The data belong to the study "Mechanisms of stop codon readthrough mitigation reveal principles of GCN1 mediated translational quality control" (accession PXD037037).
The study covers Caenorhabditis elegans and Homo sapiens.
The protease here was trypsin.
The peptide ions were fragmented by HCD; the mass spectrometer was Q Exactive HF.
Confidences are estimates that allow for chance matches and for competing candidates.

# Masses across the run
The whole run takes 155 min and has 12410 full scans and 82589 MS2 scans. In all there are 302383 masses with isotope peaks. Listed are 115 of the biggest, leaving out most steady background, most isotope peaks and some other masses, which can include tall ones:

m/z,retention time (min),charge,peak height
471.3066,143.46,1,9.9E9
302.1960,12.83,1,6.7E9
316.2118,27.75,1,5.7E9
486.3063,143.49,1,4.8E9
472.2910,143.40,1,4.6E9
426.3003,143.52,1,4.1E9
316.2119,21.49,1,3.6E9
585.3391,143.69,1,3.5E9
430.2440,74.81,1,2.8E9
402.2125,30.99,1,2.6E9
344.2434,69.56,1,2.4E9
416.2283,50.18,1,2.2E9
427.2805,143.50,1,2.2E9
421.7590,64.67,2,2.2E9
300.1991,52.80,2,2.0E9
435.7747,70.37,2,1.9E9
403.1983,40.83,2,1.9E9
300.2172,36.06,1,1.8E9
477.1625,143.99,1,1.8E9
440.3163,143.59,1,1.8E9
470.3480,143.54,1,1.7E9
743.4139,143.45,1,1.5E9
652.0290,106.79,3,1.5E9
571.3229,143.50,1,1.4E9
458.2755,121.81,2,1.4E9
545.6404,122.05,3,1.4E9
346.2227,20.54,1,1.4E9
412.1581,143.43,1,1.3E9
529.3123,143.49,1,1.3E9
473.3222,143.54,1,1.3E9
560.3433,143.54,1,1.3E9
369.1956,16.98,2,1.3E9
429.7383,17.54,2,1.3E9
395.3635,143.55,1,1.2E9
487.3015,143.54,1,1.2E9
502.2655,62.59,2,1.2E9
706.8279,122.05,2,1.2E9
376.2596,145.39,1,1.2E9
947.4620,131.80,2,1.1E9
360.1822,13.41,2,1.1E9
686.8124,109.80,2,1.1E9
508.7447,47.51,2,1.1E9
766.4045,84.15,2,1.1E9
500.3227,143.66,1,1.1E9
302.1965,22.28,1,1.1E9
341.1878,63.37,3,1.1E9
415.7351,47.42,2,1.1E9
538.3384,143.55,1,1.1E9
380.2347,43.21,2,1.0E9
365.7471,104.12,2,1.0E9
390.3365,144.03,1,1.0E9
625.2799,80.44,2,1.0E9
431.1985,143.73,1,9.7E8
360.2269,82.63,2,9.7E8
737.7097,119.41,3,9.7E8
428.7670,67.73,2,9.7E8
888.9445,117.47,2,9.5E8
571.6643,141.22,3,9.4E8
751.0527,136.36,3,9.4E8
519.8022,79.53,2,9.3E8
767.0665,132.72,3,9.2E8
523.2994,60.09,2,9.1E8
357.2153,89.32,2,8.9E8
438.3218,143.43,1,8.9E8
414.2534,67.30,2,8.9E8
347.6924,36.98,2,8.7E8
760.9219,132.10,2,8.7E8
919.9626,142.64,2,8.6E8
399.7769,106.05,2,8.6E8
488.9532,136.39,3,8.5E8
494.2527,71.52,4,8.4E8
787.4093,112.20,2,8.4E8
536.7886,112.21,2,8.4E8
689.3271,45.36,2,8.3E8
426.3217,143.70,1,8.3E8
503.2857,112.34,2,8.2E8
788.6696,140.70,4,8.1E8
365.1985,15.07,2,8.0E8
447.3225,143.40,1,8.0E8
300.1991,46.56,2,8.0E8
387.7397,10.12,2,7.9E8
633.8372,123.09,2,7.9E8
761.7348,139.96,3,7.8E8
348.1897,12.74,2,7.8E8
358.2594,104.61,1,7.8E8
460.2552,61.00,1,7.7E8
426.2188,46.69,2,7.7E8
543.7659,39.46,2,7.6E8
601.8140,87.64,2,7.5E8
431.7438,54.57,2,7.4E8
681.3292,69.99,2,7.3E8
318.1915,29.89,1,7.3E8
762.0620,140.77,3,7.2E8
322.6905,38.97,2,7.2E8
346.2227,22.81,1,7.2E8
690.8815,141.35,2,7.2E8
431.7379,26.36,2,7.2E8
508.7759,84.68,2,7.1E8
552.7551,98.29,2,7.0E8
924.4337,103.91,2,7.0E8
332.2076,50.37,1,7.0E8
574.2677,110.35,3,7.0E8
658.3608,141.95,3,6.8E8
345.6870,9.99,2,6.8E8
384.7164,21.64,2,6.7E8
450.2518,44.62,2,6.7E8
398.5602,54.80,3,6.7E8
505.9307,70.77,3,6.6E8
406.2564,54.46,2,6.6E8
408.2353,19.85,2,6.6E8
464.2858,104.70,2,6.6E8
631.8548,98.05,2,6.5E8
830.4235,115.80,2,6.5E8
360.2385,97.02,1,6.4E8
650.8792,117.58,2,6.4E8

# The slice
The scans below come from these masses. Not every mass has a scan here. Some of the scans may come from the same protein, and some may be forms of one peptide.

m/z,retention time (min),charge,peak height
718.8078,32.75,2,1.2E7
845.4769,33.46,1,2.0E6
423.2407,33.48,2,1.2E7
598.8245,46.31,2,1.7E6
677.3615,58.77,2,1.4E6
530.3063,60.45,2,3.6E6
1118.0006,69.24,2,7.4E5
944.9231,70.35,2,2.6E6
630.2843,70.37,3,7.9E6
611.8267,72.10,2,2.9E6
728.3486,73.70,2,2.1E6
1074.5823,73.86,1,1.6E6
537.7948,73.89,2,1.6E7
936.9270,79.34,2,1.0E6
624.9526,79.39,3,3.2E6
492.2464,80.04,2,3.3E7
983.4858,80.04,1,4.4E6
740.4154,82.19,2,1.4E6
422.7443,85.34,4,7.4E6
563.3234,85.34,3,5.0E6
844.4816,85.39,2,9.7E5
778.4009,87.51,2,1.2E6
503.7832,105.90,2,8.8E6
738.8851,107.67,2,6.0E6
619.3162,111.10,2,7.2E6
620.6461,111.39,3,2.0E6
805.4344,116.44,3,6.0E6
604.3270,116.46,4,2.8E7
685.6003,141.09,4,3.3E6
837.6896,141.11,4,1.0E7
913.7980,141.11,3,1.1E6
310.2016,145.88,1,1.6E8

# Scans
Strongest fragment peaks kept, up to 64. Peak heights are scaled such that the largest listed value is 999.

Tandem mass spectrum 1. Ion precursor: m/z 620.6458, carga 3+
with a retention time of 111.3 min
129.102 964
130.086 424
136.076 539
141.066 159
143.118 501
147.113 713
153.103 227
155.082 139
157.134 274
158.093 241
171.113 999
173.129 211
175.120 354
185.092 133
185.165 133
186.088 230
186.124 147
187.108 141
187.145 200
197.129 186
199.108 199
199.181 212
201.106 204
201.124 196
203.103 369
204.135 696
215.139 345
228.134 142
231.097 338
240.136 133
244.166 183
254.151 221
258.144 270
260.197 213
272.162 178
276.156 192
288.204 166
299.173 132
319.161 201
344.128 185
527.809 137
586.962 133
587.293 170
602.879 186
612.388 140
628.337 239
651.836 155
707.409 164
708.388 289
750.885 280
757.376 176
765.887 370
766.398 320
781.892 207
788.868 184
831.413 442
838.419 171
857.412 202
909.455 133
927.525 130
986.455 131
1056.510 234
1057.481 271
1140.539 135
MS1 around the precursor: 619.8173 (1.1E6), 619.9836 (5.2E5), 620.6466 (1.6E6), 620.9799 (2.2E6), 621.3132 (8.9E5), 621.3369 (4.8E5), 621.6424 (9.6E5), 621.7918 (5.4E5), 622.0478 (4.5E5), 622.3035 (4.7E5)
Fragment annotation: 129.102 (y1-H2O), 130.086 (y1-NH3), 147.113 (y1), 171.113 (a2), 186.124 (y2-H2O), 187.108 (y2-NH3), 199.108 (b2), 204.135 (y2), 319.161 (y3), 344.128 (int. PMD), 586.962 (y15+++), 587.293 (y15+++ 13C), 651.836 (y11++), 757.376 (y13-NH3++), 765.887 (y13++), 831.413 (y14++), 857.412 (b15++)
First choice: TPMDLQTIRENIEDGK 90%
Source protein: Bromo domain-containing protein (swsn-9, Q17581)

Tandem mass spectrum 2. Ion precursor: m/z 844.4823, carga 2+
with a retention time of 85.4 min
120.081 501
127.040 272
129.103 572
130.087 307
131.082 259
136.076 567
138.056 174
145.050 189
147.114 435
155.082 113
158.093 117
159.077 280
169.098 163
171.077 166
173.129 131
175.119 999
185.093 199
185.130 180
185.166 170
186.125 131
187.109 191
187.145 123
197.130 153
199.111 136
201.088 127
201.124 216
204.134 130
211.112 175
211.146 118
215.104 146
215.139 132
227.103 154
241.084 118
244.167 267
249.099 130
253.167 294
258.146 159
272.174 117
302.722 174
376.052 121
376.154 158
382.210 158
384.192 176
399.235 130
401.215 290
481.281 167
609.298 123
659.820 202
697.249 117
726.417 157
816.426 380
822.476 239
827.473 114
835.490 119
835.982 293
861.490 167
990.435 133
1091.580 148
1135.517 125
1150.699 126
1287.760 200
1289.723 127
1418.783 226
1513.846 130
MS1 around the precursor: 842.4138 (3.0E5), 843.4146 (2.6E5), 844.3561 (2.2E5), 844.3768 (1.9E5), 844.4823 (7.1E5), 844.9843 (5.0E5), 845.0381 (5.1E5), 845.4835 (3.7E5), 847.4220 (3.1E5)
Fragment annotation: 158.093 (y1-NH3), 175.119 (y1), 253.167 (b2-NH3), 382.210 (b3-NH3), 384.192 (y3-NH3), 399.235 (b3), 401.215 (y3), 481.281 (b4-NH3), 726.417 (b6), 827.473 (b7), 861.490 (y7), 1091.580 (y9), 1150.699 (b10), 1287.760 (b11), 1289.723 (y11), 1418.783 (y12), 1513.846 (b13)
First choice: LREVVETPLLHPER 99%
Source protein: 26S proteasome regulatory subunit 7 (rpt-1, Q18787) (or a close relative)

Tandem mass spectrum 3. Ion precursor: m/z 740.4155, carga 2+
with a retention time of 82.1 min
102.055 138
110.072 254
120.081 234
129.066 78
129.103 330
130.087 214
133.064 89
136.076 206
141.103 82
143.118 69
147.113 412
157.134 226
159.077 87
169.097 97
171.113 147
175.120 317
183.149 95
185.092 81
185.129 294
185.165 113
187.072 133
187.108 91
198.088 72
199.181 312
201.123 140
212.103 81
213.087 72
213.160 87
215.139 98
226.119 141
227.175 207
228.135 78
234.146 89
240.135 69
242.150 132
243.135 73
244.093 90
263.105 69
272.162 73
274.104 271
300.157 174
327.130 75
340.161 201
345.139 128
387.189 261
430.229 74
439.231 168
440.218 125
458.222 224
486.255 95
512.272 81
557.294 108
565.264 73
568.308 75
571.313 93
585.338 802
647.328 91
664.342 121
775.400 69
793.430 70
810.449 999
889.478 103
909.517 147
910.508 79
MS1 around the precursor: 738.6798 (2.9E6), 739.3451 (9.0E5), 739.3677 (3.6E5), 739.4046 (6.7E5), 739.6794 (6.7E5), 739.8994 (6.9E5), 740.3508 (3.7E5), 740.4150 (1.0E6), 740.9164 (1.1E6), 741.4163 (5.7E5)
Fragment annotation: 102.055 (immonium E), 129.103 (y1-H2O), 130.087 (y1-NH3), 147.113 (y1), 157.134 (a2), 185.129 (b2), 272.162 (b3), 274.104 (int. SGE), 300.157 (int. GEL), 340.161 (int. QPN), 345.139 (int. ASGE), 387.189 (int. SGEL), 430.229 (a5), 439.231 (int. PNQV), 440.218 (b5-H2O), 458.222 (b5), 568.308 (y5-NH3), 571.313 (b6), 585.338 (y5), 664.342 (int. PQPNQV), 793.430 (y7-NH3), 810.449 (y7), 909.517 (y8)
First choice: IASGELVPQPNQVK 99%
Source protein: Partner of Y14 and mago (CELE_T20G5.9, Q22615)

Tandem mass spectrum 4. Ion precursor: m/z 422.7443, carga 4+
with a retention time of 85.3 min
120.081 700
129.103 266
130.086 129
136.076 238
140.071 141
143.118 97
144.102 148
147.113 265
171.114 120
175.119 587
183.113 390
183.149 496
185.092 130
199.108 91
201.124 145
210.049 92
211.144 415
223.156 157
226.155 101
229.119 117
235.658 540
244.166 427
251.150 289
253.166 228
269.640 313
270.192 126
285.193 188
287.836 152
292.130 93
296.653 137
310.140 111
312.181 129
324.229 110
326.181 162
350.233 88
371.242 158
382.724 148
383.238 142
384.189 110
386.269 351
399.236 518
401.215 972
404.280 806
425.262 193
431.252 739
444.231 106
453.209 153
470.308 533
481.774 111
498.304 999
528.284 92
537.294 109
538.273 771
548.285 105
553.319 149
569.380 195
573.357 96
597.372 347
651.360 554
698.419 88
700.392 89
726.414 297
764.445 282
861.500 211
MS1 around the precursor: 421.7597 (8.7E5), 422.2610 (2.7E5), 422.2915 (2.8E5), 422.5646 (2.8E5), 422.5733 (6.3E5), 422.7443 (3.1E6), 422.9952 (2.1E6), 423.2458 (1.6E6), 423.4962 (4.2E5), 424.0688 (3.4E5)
The same neutral mass as scan 2, in a different charge state and at about the same time. Recurring here: scan 2's b3, b6, y1, y3 and y7.
Fragment annotation: 171.114 (int. TP-CO), 175.119 (y1), 183.149 (int. PL-CO), 199.108 (int. TP), 201.124 (int. EV-CO), 211.144 (int. PL), 223.156 (int. LH-CO), 229.119 (int. EV), 251.150 (int. LH), 253.166 (b2-NH3), 269.640 (y4++), 270.192 (b2), 287.836 (y7+++), 324.229 (int. PLL), 326.181 (y5++), 371.242 (a3), 382.724 (y6++), 384.189 (y3-NH3), 399.236 (b3), 401.215 (y3), 431.252 (y7++), 470.308 (a4), 481.774 (y8++), 498.304 (b4), 537.294 (y9-H2O++), 538.273 (y4), 569.380 (a5), 597.372 (b5), 651.360 (y5), 698.419 (a6), 726.414 (b6), 764.445 (y6), 861.500 (y7)
First choice: LREVVETPLLHPER 99%
Source protein: 26S proteasome regulatory subunit 7 (rpt-1, Q18787) (or a close relative)

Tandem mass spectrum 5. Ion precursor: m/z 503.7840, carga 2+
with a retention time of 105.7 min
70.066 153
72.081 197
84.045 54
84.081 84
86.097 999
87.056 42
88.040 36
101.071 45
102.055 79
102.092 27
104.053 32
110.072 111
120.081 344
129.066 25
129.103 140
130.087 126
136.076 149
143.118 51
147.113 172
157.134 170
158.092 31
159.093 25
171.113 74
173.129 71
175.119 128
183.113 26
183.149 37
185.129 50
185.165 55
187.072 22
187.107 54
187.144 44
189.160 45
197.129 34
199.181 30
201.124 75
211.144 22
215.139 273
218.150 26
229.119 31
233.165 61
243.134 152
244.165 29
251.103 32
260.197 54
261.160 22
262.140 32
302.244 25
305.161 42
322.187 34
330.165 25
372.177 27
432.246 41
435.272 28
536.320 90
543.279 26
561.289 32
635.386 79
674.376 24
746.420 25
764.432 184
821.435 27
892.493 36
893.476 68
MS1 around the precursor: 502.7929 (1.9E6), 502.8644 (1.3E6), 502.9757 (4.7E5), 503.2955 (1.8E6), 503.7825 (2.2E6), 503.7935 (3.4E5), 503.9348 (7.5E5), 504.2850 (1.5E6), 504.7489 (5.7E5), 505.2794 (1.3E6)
Fragment annotation: 72.081 (immonium V), 84.045 (immonium E-H2O), 86.097 (immonium L/I), 102.055 (immonium E), 120.081 (immonium F), 158.092 (y1-NH3), 173.129 (int. VT-CO), 175.119 (y1), 183.113 (int. VT-H2O), 201.124 (int. VT), 215.139 (a2), 229.119 (int. EV), 233.165 (int. LF-CO), 243.134 (b2), 261.160 (int. LF), 305.161 (y2-NH3), 322.187 (y2), 330.165 (int. EVT), 372.177 (b3), 435.272 (y3), 536.320 (y4), 635.386 (y5), 746.420 (y6-H2O), 764.432 (y6), 893.476 (y7)
First choice: LEEVTLFR 99%
Source protein: TransThyretin-Related family domain (CELE_F17E9.3, O61523)

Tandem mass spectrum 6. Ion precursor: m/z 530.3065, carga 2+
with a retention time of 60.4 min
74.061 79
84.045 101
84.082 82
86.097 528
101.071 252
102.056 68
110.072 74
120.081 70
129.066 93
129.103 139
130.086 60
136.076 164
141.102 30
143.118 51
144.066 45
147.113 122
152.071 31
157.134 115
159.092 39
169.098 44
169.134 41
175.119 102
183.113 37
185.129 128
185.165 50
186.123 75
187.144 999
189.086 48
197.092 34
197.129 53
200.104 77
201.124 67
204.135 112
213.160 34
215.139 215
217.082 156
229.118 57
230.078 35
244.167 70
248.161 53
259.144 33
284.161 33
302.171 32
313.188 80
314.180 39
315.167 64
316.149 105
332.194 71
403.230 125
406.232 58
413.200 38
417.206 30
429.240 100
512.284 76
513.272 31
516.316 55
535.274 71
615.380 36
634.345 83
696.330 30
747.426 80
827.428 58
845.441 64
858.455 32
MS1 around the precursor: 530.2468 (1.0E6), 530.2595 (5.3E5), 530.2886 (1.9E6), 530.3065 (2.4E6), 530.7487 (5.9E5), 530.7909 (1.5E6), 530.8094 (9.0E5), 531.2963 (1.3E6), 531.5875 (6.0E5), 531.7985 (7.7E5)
Fragment annotation: 74.061 (immonium T), 84.045 (immonium E-H2O), 84.082 (immonium K-NH3), 86.097 (immonium L/I), 101.071 (immonium Q), 102.056 (immonium E), 129.103 (y1-H2O), 130.086 (y1-NH3), 147.113 (y1), 157.134 (a2), 185.129 (b2), 248.161 (y2), 302.171 (y3-NH3), 313.188 (b3), 316.149 (int. VES), 406.232 (y4), 429.240 (y8-H2O++), 535.274 (y5), 634.345 (y6), 747.426 (y7), 858.455 (y8-NH3)
First choice: LAQLVESATK 99%
Source protein: Exportin-2 (xpo-2, Q965V4)

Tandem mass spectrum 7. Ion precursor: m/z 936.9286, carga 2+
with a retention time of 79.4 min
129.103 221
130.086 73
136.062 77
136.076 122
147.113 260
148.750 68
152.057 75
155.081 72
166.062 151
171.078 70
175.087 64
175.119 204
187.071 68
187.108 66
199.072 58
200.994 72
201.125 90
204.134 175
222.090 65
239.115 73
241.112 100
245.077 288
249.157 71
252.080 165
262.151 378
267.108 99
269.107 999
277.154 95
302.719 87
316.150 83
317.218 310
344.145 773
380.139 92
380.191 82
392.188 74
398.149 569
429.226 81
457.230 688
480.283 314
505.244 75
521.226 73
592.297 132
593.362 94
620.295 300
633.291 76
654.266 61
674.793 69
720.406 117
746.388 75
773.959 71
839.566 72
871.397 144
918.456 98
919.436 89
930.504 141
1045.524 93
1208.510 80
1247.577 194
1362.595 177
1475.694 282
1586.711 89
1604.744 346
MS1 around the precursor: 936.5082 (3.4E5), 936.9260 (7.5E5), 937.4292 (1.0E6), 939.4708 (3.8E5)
Fragment annotation: 175.119 (y1), 241.112 (a2), 262.151 (y2), 269.107 (b2), 316.150 (int. LDS), 380.139 (b3-H2O), 380.191 (int. HEL), 398.149 (b3), 505.244 (y4), 633.291 (y5), 746.388 (y6), 871.397 (y15++), 930.504 (y8), 1045.524 (y9), 1247.577 (y11), 1362.595 (y12), 1475.694 (y13), 1586.711 (y14-H2O), 1604.744 (y14)
First choice: MHELDSDDALLQQDSR 99%
Source protein: Nicotinic receptor-associated protein 1 (nra-1, Q9XUB9)

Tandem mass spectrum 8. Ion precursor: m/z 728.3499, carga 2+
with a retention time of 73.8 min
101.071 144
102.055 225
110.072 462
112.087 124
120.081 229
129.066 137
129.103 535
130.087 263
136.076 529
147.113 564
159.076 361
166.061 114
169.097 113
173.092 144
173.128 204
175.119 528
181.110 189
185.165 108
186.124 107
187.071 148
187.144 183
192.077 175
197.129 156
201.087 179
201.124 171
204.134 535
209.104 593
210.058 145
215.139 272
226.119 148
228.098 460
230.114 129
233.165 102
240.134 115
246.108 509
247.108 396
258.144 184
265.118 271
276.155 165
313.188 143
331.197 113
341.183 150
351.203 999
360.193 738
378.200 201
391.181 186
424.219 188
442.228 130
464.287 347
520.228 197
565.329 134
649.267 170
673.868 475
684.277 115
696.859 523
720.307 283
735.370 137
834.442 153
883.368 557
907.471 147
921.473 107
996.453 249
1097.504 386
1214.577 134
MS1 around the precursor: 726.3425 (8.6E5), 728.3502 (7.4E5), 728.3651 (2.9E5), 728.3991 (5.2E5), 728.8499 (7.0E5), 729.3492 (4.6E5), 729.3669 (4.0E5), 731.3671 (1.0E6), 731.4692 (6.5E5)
Fragment annotation: 102.055 (immonium E), 129.103 (y1-H2O), 130.087 (y1-NH3), 136.076 (immonium Y), 147.113 (y1), 159.076 (b2), 228.098 (b3-H2O), 246.108 (b3), 258.144 (y2-H2O), 276.155 (y2), 341.183 (b4-H2O), 360.193 (int. TIY-H2O), 378.200 (int. TIY), 391.181 (y3), 442.228 (b5-H2O), 520.228 (y4), 649.267 (y5), 720.307 (y6), 883.368 (y7), 996.453 (y8), 1097.504 (y9)
First choice: TGSITIYAEEDEK 99%
Source protein: Nicotinic receptor-associated protein 1 (nra-1, Q9XUB9)

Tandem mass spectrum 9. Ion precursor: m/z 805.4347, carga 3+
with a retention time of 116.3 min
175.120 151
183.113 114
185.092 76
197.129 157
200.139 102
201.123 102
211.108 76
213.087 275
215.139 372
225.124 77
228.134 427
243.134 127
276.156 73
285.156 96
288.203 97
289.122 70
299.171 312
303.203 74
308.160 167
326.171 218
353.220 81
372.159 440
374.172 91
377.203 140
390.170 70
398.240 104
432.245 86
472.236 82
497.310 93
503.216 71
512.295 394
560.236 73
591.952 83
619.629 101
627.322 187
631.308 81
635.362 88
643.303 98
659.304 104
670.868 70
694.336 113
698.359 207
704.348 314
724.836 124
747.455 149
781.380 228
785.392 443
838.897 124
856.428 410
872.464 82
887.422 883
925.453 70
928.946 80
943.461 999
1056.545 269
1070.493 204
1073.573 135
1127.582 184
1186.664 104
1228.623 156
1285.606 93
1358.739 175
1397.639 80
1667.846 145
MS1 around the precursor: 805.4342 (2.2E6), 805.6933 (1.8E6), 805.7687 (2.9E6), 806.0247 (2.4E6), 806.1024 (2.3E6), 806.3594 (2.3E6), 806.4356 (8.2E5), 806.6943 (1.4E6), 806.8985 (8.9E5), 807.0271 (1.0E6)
Fragment annotation: 175.120 (y1), 183.113 (int. IS-H2O), 185.092 (int. PD-CO), 197.129 (int. IT-H2O), 200.139 (a2), 201.123 (int. IS), 211.108 (b2-NH3), 213.087 (int. PD), 215.139 (int. IT), 228.134 (b2), 285.156 (int. NAV), 288.203 (y2), 299.171 (b3), 398.240 (b4), 472.236 (y9++), 497.310 (b5), 512.295 (y4), 627.322 (y5), 670.868 (b13-H2O++), 698.359 (y6), 747.455 (b7), 785.392 (y7), 856.428 (y8), 925.453 (y9-H2O), 943.461 (y9), 1056.545 (y10), 1073.573 (b10), 1127.582 (y11), 1186.664 (b11), 1228.623 (y12), 1358.739 (b13), 1667.846 (y16)
First choice: INAVVLHPDNITAISASADSHIR 99%
Source protein: Pre-mRNA-processing factor 19 (prp-19, Q10051)

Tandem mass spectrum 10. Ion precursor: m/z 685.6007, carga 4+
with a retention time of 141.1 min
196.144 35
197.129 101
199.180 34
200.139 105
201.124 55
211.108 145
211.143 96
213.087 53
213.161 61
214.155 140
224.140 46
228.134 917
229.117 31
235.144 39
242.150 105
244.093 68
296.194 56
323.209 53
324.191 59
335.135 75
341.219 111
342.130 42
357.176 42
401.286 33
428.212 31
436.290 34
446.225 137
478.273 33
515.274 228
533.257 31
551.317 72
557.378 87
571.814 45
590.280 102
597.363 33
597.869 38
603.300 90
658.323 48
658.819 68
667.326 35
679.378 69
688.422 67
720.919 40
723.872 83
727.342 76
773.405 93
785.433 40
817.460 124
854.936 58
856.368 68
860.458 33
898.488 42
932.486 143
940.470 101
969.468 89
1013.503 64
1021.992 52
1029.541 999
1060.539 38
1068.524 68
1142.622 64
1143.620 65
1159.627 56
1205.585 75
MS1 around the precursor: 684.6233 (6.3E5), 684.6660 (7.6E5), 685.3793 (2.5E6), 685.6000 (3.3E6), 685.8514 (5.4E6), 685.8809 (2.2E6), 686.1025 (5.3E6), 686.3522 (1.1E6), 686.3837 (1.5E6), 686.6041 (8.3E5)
Fragment annotation: 214.155 (a2), 224.140 (b2-H2O), 242.150 (b2), 323.209 (b3-H2O), 324.191 (b3-NH3), 335.135 (int. YGN), 341.219 (b3), 357.176 (int. LDQ), 428.212 (y4-H2O), 436.290 (b4-H2O), 446.225 (y4), 533.257 (y5), 551.317 (b5-H2O), 590.280 (y6), 603.300 (y11++), 658.323 (y12-H2O++), 658.819 (y12-NH3++), 667.326 (y12++), 679.378 (b6-H2O), 723.872 (y13++), 727.342 (y7), 773.405 (y14++), 854.936 (y15++), 860.458 (b7), 940.470 (y17++), 969.468 (y9), 1013.503 (b9-H2O), 1021.992 (y18++), 1068.524 (y10), 1205.585 (y11)
First choice: QLVLDQYGNYVIQHVIEHGSPSDK 99%
Source protein: PUM-HD domain-containing protein (puf-9, Q23191)

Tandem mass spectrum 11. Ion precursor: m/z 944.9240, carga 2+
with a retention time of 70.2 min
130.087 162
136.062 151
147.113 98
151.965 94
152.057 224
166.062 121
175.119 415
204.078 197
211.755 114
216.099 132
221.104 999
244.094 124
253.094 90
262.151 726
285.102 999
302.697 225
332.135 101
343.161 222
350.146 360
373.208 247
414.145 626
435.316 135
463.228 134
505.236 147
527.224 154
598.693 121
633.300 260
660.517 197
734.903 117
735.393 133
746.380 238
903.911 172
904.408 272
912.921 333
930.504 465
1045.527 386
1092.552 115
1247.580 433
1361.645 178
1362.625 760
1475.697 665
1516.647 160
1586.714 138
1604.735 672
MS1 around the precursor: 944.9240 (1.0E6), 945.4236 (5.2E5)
Compared with scan 7, this peptide measures about 15.99 Da heavier. Recurring here: that scan's y4, y5, y6, y8, y9, y11, y13 and y14. Shifted by that mass: scan 7's b2 to 285.102, b3 to 414.145.
Fragment annotation: 175.119 (y1), 216.099 (int. QD-CO), 221.104 (b2-CH4SO), 244.094 (int. QD), 262.151 (y2), 285.102 (b2), 350.146 (b3-CH4SO), 414.145 (b3), 463.228 (b4-CH4SO), 505.236 (y4), 527.224 (b4), 633.300 (y5), 746.380 (y6), 912.921 (precursor-CH4SO++), 930.504 (y8), 1045.527 (y9), 1247.580 (y11), 1362.625 (y12), 1475.697 (y13), 1586.714 (y14-H2O), 1604.735 (y14)
First choice: M(+15.99)HELDSDDALLQQDSR 99%
Source protein: Nicotinic receptor-associated protein 1 (nra-1, Q9XUB9)

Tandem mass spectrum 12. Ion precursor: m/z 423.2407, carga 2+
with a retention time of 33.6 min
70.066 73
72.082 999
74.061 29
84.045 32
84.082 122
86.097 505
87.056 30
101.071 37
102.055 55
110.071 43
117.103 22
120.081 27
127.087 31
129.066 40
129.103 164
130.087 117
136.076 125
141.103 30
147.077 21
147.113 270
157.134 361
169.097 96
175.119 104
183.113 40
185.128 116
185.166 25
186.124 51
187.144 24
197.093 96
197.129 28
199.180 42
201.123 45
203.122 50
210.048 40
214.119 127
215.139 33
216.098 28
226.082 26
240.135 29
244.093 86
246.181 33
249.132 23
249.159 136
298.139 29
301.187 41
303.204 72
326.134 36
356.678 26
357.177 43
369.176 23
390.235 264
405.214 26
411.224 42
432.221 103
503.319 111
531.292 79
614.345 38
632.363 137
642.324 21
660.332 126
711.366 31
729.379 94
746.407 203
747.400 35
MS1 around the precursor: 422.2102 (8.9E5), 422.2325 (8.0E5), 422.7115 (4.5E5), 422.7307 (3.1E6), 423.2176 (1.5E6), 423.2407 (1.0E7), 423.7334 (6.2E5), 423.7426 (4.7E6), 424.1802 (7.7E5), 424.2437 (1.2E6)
Fragment annotation: 72.082 (immonium V), 84.045 (immonium E-H2O), 84.082 (immonium K-NH3), 86.097 (immonium L/I), 87.056 (immonium N), 102.055 (immonium E), 129.103 (y1-H2O), 130.087 (y1-NH3), 147.113 (y1), 183.113 (int. LS-H2O), 186.124 (a2), 197.093 (b2-NH3), 201.123 (int. LS), 214.119 (b2), 216.098 (int. NE-CO), 226.082 (int. NE-H2O), 244.093 (int. NE), 246.181 (y2), 303.204 (y3), 326.134 (b3-NH3), 357.177 (int. NEL), 390.235 (y4), 503.319 (y5), 614.345 (y6-H2O), 632.363 (y6), 729.379 (y7-NH3), 746.407 (y7)
First choice: VNELSGVK 99%
Source protein: 26S proteasome regulatory subunit 7 (rpt-1, Q18787)

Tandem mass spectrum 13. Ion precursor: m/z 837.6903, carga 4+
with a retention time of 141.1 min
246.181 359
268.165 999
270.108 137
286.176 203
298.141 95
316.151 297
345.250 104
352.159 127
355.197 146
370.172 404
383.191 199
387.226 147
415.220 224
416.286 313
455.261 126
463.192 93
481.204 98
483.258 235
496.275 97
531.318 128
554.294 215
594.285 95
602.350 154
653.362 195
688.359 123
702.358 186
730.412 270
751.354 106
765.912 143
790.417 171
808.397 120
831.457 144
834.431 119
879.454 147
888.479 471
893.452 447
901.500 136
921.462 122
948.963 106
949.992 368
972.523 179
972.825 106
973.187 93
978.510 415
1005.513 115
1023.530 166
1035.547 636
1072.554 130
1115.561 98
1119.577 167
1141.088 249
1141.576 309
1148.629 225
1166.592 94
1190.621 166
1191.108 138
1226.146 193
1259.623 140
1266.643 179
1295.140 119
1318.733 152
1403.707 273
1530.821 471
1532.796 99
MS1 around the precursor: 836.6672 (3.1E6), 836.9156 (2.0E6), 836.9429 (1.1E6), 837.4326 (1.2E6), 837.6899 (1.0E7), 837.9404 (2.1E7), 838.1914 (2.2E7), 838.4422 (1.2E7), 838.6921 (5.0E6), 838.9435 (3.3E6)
Fragment annotation: 246.181 (y2), 268.165 (b3-H2O), 270.108 (int. PDG), 286.176 (b3), 298.141 (int. SVE-H2O), 316.151 (int. SVE), 345.250 (y3), 370.172 (int. PGSQ), 383.191 (int. VEPG), 387.226 (a4), 415.220 (b4), 416.286 (y4), 483.258 (int. PGSQI), 496.275 (int. PDGLI), 531.318 (y5), 554.294 (int. PGSQIA), 602.350 (y6), 730.412 (y8), 765.912 (y16++), 831.457 (y9), 879.454 (b9-H2O), 888.479 (y10), 978.510 (y29+++), 1035.547 (y11), 1072.554 (y21++), 1141.088 (y22++), 1148.629 (y12), 1190.621 (y23++), 1226.146 (y24++), 1318.733 (y14), 1530.821 (y16)
First choice: VSVEPGSQIAVHSIEFHPDGLIFGTGAADAVVK 99%
Source protein: Pre-mRNA-processing factor 19 (prp-19, Q10051)

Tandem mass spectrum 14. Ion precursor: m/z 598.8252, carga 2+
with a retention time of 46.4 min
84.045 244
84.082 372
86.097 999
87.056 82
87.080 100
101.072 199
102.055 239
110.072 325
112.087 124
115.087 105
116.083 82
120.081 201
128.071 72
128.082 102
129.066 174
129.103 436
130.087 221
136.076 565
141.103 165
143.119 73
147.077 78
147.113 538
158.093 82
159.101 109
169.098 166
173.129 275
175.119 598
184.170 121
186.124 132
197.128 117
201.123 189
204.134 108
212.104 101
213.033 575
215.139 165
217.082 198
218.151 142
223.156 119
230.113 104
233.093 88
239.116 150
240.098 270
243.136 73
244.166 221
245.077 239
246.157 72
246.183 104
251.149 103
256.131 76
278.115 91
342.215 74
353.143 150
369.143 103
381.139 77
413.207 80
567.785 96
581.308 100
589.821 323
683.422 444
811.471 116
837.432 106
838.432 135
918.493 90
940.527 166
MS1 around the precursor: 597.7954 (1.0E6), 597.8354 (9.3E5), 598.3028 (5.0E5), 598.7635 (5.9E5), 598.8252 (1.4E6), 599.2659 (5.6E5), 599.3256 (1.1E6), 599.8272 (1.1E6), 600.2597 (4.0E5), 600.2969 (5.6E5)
Fragment annotation: 84.045 (immonium E-H2O), 86.097 (immonium L/I), 101.072 (a1), 102.055 (immonium E), 112.087 (immonium R-NH3), 158.093 (y1-NH3), 175.119 (y1), 239.116 (b2-H2O), 240.098 (b2-NH3), 246.157 (y2), 342.215 (y6++), 369.143 (b3-NH3), 589.821 (precursor-H2O++), 683.422 (y6), 940.527 (y8)
First choice: QQEQPLQVAR 99%
Source protein: 26S proteasome regulatory subunit 7 (rpt-1, Q18787)

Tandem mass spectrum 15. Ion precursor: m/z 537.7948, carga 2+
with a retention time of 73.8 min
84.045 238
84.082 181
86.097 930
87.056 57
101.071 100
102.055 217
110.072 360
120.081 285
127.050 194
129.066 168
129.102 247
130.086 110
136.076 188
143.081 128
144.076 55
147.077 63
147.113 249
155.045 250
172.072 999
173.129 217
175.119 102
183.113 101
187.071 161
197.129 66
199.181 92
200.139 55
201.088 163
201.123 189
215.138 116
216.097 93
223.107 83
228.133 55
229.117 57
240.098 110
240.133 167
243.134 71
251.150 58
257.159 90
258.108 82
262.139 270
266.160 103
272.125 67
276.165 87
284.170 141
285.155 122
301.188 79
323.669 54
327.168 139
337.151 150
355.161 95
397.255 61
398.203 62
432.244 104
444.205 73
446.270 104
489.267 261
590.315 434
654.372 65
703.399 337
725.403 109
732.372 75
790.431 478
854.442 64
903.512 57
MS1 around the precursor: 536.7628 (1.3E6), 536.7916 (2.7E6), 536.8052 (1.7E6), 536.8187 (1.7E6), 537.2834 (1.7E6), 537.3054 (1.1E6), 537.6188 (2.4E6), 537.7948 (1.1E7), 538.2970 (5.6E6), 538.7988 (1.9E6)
Fragment annotation: 84.082 (immonium K-NH3), 86.097 (immonium L/I), 87.056 (immonium N), 129.102 (y1-H2O), 130.086 (y1-NH3), 144.076 (a2), 147.113 (y1), 155.045 (b2-NH3), 172.072 (b2), 173.129 (int. LS-CO), 183.113 (int. LS-H2O), 197.129 (int. LT-H2O), 200.139 (int. NL-CO), 201.123 (int. LS), 215.138 (int. LT), 216.097 (int. TGG), 228.133 (int. NL), 229.117 (int. ID), 257.159 (a3), 262.139 (y2), 285.155 (b3), 355.161 (b4-NH3), 432.244 (y4), 489.267 (y5), 590.315 (y6), 703.399 (y7), 790.431 (y8), 903.512 (y9)
First choice: GNLSLTGGIDK 99%
Source protein: Pre-mRNA-processing factor 19 (prp-19, Q10051)

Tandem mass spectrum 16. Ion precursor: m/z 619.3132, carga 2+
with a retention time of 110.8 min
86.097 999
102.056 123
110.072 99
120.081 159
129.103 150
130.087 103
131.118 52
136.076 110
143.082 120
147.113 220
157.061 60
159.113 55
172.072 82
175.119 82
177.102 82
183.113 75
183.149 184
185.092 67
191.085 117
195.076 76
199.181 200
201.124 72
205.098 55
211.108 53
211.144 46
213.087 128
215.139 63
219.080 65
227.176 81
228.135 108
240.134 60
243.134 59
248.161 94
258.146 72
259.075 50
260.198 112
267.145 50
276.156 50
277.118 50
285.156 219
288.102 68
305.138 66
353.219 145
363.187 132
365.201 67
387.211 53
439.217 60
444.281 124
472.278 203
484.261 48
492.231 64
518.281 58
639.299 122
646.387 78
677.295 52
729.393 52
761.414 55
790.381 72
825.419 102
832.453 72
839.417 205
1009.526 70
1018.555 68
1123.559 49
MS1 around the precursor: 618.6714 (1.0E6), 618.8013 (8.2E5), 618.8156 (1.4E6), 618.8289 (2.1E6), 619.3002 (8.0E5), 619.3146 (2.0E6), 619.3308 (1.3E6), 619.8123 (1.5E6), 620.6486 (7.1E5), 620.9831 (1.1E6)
Fragment annotation: 86.097 (immonium L/I), 102.056 (immonium E), 129.103 (y1-H2O), 130.087 (y1-NH3), 136.076 (immonium Y), 147.113 (y1), 258.146 (y2-H2O), 276.156 (y2), 439.217 (y3), 484.261 (int. PIC(+57.02)L), 518.281 (y8++), 825.419 (y6)
First choice: SDPIC(+57.02)LIYEK 50%; else SDPIC(+57.02)IIYEK 50%
The sequence fits with Ile and with Leu.
Source protein: Nicotinic receptor-associated protein 1 (nra-1, Q9XUB9)
Probable second peptide in the scan: INGISIFESEK [z=2] - 228.135 (b2), 285.156 (b3), 363.187 (y3), 492.231 (y4), 639.299 (y5), 839.417 (y7), 1009.526 (y9), 1123.559 (y10)

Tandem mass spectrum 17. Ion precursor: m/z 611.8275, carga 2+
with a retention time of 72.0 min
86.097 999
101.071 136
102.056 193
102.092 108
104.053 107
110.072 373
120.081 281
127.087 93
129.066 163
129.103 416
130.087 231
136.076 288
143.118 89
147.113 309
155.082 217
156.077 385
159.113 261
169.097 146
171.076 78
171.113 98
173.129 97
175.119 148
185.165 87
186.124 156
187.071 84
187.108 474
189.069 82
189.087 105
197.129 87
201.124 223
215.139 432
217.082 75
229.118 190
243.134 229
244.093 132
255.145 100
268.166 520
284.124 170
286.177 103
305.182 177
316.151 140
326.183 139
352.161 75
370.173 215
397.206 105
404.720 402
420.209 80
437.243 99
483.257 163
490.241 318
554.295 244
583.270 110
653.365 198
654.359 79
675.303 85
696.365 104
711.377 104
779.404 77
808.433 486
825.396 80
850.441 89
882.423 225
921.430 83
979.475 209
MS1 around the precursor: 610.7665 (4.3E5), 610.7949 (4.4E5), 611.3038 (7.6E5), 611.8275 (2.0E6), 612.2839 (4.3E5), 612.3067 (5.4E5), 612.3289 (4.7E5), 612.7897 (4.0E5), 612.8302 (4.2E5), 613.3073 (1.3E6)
Fragment annotation: 86.097 (immonium L/I), 101.071 (immonium Q), 102.056 (immonium E), 110.072 (immonium H), 156.077 (y1), 159.113 (a2), 169.097 (b2-H2O), 187.108 (b2), 255.145 (y2), 268.166 (b3-H2O), 284.124 (int. EPG), 286.177 (b3), 316.151 (int. SVE), 326.183 (y3), 370.173 (int. PGSQ), 397.206 (b4-H2O), 404.720 (y8++), 483.257 (int. PGSQI), 554.295 (int. PGSQIA), 654.359 (y6), 711.377 (y7), 808.433 (y8)
First choice: VSVEPGSQIAVH 99%
Source protein: Pre-mRNA-processing factor 19 (prp-19, Q10051)

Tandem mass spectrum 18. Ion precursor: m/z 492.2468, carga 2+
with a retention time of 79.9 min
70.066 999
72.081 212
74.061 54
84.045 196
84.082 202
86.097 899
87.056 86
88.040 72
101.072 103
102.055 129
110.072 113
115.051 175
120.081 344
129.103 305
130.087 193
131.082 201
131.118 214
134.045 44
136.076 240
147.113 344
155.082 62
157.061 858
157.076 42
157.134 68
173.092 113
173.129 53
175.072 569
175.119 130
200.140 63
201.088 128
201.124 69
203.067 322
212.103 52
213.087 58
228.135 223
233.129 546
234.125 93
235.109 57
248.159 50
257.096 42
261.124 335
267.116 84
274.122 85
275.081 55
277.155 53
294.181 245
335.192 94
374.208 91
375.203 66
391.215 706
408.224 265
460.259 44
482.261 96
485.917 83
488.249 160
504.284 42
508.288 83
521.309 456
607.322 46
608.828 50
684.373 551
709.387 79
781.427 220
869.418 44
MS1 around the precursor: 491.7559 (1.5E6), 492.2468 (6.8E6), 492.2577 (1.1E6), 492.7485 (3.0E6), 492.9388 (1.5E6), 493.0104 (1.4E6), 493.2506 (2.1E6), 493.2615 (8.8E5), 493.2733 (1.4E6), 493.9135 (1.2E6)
Fragment annotation: 70.066 (immonium P), 84.082 (immonium K-NH3), 86.097 (immonium L/I), 87.056 (immonium N), 88.040 (immonium D), 120.081 (immonium F), 129.103 (y1-H2O), 130.087 (y1-NH3), 136.076 (immonium Y), 147.113 (y1), 175.072 (a2), 200.140 (int. LN-CO), 203.067 (b2), 213.087 (int. DP), 228.135 (int. LN), 233.129 (int. PY-CO), 261.124 (int. PY), 277.155 (y2-NH3), 294.181 (y2), 374.208 (int. PYL), 375.203 (int. LNF), 391.215 (y6++), 408.224 (y3), 488.249 (int. PYLN), 504.284 (y4-NH3), 521.309 (y4), 684.373 (y5), 781.427 (y6)
First choice: SDPYLNFK 99%
Source protein: Nicotinic receptor-associated protein 1 (nra-1, Q9XUB9)

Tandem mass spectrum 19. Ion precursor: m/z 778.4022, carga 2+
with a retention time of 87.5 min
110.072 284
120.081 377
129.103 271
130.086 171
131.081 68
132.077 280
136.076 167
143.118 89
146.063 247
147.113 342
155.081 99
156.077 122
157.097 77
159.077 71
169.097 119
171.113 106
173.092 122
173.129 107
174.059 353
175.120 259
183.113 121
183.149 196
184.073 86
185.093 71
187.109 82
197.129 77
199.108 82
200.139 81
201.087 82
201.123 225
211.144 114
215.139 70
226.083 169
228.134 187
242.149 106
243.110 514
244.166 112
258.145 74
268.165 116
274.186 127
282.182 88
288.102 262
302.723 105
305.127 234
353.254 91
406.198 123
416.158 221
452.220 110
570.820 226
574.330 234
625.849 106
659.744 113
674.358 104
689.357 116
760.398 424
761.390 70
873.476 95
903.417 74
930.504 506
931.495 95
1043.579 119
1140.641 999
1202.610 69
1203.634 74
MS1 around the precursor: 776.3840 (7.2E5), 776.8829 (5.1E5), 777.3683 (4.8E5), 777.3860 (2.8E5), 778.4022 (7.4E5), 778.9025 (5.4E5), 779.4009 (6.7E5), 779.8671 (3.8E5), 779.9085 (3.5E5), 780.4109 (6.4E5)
Fragment annotation: 129.103 (y1-H2O), 130.086 (y1-NH3), 143.118 (int. IG-CO), 146.063 (a1), 147.113 (y1), 171.113 (int. IG), 174.059 (b1), 183.149 (int. PI-CO), 211.144 (int. PI), 242.149 (int. GIA), 243.110 (int. NQ), 244.166 (y2), 268.165 (int. PIG), 288.102 (b2), 416.158 (b3), 570.820 (y11++), 574.330 (y5), 625.849 (y12-H2O++), 689.357 (y6), 760.398 (y7), 873.476 (y8), 930.504 (y9), 1043.579 (y10), 1140.641 (y11)
First choice: (+42.01)-MNQPIGIADSSRPK 99%
Source protein: Nicotinic receptor-associated protein 1 (nra-1, Q9XUB9)

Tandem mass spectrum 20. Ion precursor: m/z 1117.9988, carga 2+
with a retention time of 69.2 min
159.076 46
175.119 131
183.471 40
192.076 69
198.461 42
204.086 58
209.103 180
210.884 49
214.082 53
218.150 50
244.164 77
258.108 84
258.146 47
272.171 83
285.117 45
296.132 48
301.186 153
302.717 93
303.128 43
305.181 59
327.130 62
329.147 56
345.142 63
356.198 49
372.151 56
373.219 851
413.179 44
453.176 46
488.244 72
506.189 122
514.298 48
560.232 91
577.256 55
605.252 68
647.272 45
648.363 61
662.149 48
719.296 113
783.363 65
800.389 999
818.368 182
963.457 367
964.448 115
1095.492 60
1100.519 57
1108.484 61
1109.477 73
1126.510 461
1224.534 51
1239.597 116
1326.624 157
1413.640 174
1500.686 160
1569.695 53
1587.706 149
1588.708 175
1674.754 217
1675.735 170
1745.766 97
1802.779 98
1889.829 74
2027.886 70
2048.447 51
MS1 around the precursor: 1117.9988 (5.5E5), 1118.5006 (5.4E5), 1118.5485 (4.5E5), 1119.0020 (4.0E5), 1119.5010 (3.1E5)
Fragment annotation: 159.076 (int. AS), 175.119 (y1), 258.108 (b3), 303.128 (int. SSGA), 327.130 (b4-H2O), 345.142 (b4), 356.198 (y3-NH3), 373.219 (y3), 488.244 (y4), 560.232 (b7), 647.272 (b8), 783.363 (y7-NH3), 800.389 (y7), 963.457 (y8), 1108.484 (b13), 1109.477 (y9-NH3), 1126.510 (y9), 1239.597 (y10), 1326.624 (y11), 1413.640 (y12), 1500.686 (y13), 1569.695 (y14-H2O), 1587.706 (y14), 1588.708 (y14 13C), 1674.754 (y15), 1745.766 (y16), 1889.829 (y18)
First choice: AGESSGASSSSSIYYPSQDPTR isolated at M+1 99%
Source protein: Pre-mRNA-splicing factor RBM22 (rbm-22, Q22412)

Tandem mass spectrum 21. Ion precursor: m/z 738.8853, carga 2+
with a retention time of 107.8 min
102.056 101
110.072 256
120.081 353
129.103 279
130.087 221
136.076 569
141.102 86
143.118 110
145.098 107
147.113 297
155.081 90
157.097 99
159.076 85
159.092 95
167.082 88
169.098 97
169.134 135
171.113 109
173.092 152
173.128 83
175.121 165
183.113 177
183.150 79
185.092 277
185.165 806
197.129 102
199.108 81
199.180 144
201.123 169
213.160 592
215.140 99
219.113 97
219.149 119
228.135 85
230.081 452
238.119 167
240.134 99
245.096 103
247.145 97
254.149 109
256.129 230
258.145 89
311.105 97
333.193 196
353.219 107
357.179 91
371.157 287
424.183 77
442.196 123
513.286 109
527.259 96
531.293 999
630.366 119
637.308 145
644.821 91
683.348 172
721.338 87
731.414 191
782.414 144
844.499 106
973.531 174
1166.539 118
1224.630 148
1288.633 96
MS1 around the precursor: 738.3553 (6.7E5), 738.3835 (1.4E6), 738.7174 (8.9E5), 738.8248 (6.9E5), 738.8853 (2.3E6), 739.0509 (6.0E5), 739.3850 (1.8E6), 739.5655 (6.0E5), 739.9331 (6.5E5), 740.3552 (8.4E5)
Fragment annotation: 102.056 (immonium E), 129.103 (y1-H2O), 130.087 (y1-NH3), 145.098 (a2), 147.113 (y1), 155.081 (b2-H2O), 159.092 (immonium W), 173.092 (b2), 256.129 (b3-H2O), 333.193 (y2), 357.179 (b4-H2O), 513.286 (y4-H2O), 531.293 (y4), 630.366 (y5), 731.414 (y6), 844.499 (y7), 973.531 (y8)
First choice: ATTTEEITVPTWK 99%
Source protein: Nicotinic receptor-associated protein 1 (nra-1, Q9XUB9)
Probable second peptide in the scan: VIISAPSADAPM(+15.99)YVVGVNHEK [z=3] - 213.160 (b2), 527.259 (y4), 683.348 (y6), 782.414 (y7), 1288.633 (y11)

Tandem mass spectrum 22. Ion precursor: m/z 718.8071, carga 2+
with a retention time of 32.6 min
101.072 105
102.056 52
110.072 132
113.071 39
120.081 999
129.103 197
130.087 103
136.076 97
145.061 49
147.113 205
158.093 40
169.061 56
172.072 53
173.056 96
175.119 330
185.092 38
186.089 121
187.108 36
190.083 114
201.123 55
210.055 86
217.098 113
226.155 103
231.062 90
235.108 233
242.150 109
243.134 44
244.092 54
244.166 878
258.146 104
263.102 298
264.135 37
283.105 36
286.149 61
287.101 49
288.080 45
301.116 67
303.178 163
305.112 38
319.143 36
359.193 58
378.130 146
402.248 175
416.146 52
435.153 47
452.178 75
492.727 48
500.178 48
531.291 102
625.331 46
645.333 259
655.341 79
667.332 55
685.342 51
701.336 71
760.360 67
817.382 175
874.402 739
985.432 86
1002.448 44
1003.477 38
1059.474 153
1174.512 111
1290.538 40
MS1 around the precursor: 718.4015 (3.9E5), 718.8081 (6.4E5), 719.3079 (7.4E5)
Fragment annotation: 101.072 (immonium Q), 102.056 (immonium E), 120.081 (immonium F), 145.061 (int. DG-CO), 158.093 (y1-NH3), 173.056 (int. DG), 175.119 (y1), 186.089 (int. GQ), 231.062 (int. DD), 235.108 (a2), 244.092 (int. NE), 263.102 (b2), 286.149 (y2-NH3), 287.101 (int. GDN), 301.116 (int. DGQ), 303.178 (y2), 378.130 (b3), 402.248 (y3), 435.153 (b4), 492.727 (y9-H2O++), 531.291 (y4), 645.333 (y5), 760.360 (y6), 817.382 (y7), 874.402 (y8), 985.432 (y9-NH3), 1059.474 (y10), 1174.512 (y11)
First choice: FDDGQGGDNEVQR 99%
Source protein: 26S proteasome regulatory subunit 7 (rpt-1, Q18787)

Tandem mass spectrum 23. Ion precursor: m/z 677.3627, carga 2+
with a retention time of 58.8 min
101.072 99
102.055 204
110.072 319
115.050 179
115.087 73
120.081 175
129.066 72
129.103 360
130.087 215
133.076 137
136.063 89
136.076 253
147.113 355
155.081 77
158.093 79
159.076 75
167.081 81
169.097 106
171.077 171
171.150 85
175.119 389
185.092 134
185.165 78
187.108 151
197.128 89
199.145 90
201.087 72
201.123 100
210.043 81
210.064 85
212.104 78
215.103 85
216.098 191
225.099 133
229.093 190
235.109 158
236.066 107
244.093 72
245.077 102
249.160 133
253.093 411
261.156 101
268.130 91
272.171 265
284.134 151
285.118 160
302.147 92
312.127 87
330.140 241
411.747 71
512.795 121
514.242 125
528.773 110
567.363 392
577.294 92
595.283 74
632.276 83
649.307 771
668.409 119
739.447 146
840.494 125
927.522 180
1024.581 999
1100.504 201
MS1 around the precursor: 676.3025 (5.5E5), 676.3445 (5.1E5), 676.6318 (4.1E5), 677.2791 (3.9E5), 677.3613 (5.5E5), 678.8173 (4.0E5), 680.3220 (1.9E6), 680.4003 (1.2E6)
Fragment annotation: 115.050 (b2), 158.093 (y1-NH3), 175.119 (y1), 229.093 (b3), 272.171 (y2), 302.147 (a4), 312.127 (b4-H2O), 330.140 (b4), 411.747 (y8-H2O++), 512.795 (y10++), 567.363 (y5), 668.409 (y6), 739.447 (y7), 840.494 (y8), 927.522 (y9), 1024.581 (y10)
First choice: GGNTPSTATPVVPR 99%
Source protein: Bromo domain-containing protein (swsn-9, Q17581)

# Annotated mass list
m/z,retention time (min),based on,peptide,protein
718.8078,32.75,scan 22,FDDGQGGDNEVQR,rpt-1
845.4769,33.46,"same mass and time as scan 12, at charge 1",VNELSGVK,rpt-1
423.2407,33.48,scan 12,VNELSGVK,rpt-1
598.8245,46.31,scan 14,QQEQPLQVAR,rpt-1
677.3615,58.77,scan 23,GGNTPSTATPVVPR,swsn-9
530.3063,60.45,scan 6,LAQLVESATK,xpo-2
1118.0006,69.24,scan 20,AGESSGASSSSSIYYPSQDPTR isolated at M+1,rbm-22
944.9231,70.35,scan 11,M(+15.99)HELDSDDALLQQDSR,nra-1
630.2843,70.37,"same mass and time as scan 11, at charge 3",M(+15.99)HELDSDDALLQQDSR,nra-1
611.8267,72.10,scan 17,VSVEPGSQIAVH,prp-19
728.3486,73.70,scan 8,TGSITIYAEEDEK,nra-1
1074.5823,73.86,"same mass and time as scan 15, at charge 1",GNLSLTGGIDK,prp-19
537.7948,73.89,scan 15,GNLSLTGGIDK,prp-19
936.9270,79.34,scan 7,MHELDSDDALLQQDSR,nra-1
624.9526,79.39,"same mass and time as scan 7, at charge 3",MHELDSDDALLQQDSR,nra-1
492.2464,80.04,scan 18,SDPYLNFK,nra-1
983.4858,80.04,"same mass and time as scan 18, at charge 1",SDPYLNFK,nra-1
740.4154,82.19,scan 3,IASGELVPQPNQVK,Partner of Y14 and mago (Q22615)
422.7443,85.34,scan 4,LREVVETPLLHPER,rpt-1 (or a close relative)
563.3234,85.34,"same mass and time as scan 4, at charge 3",LREVVETPLLHPER,rpt-1 (or a close relative)
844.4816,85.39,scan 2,LREVVETPLLHPER,rpt-1 (or a close relative)
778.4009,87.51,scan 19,(+42.01)-MNQPIGIADSSRPK,nra-1
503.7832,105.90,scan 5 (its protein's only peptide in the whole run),LEEVTLFR,TransThyretin-Related family domain (O61523) (rests on one peptide)
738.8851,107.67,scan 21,ATTTEEITVPTWK,nra-1
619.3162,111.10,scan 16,SDPIC(+57.02)LIYEK (I or L uncertain),nra-1
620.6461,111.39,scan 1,TPMDLQTIRENIEDGK,swsn-9
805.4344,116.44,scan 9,INAVVLHPDNITAISASADSHIR,prp-19
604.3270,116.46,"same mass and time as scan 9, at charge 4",INAVVLHPDNITAISASADSHIR,prp-19
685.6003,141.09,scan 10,QLVLDQYGNYVIQHVIEHGSPSDK,puf-9
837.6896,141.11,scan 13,VSVEPGSQIAVHSIEFHPDGLIFGTGAADAVVK,prp-19
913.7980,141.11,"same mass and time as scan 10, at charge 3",QLVLDQYGNYVIQHVIEHGSPSDK,puf-9
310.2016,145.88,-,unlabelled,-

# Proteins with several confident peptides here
- Scans 1 and 23: 2 peptides of Bromo domain-containing protein (swsn-9, Q17581). These scans cover residues 21-34 and 190-205 of its 636 residues.
- Scans 2, 4, 12, 14 and 22: 4 peptides of 26S proteasome regulatory subunit 7 (rpt-1, Q18787). These scans cover residues 61-68, 90-99, 189-202 and 287-299 of its 435 residues. 1 of the peptides could also come from a close relative.
- Scans 7, 8, 11, 16, 18, 19 and 21: 6 peptides of Nicotinic receptor-associated protein 1 (nra-1, Q9XUB9). These scans cover residues 1-14, 35-44, 50-62, 160-172, 194-201 and 509-524 of its 634 residues.
- Scans 9, 13, 15 and 17: 4 peptides of Pre-mRNA-processing factor 19 (prp-19, Q10051). These scans cover residues 221-231, 254-276 and 331-363 of its 492 residues.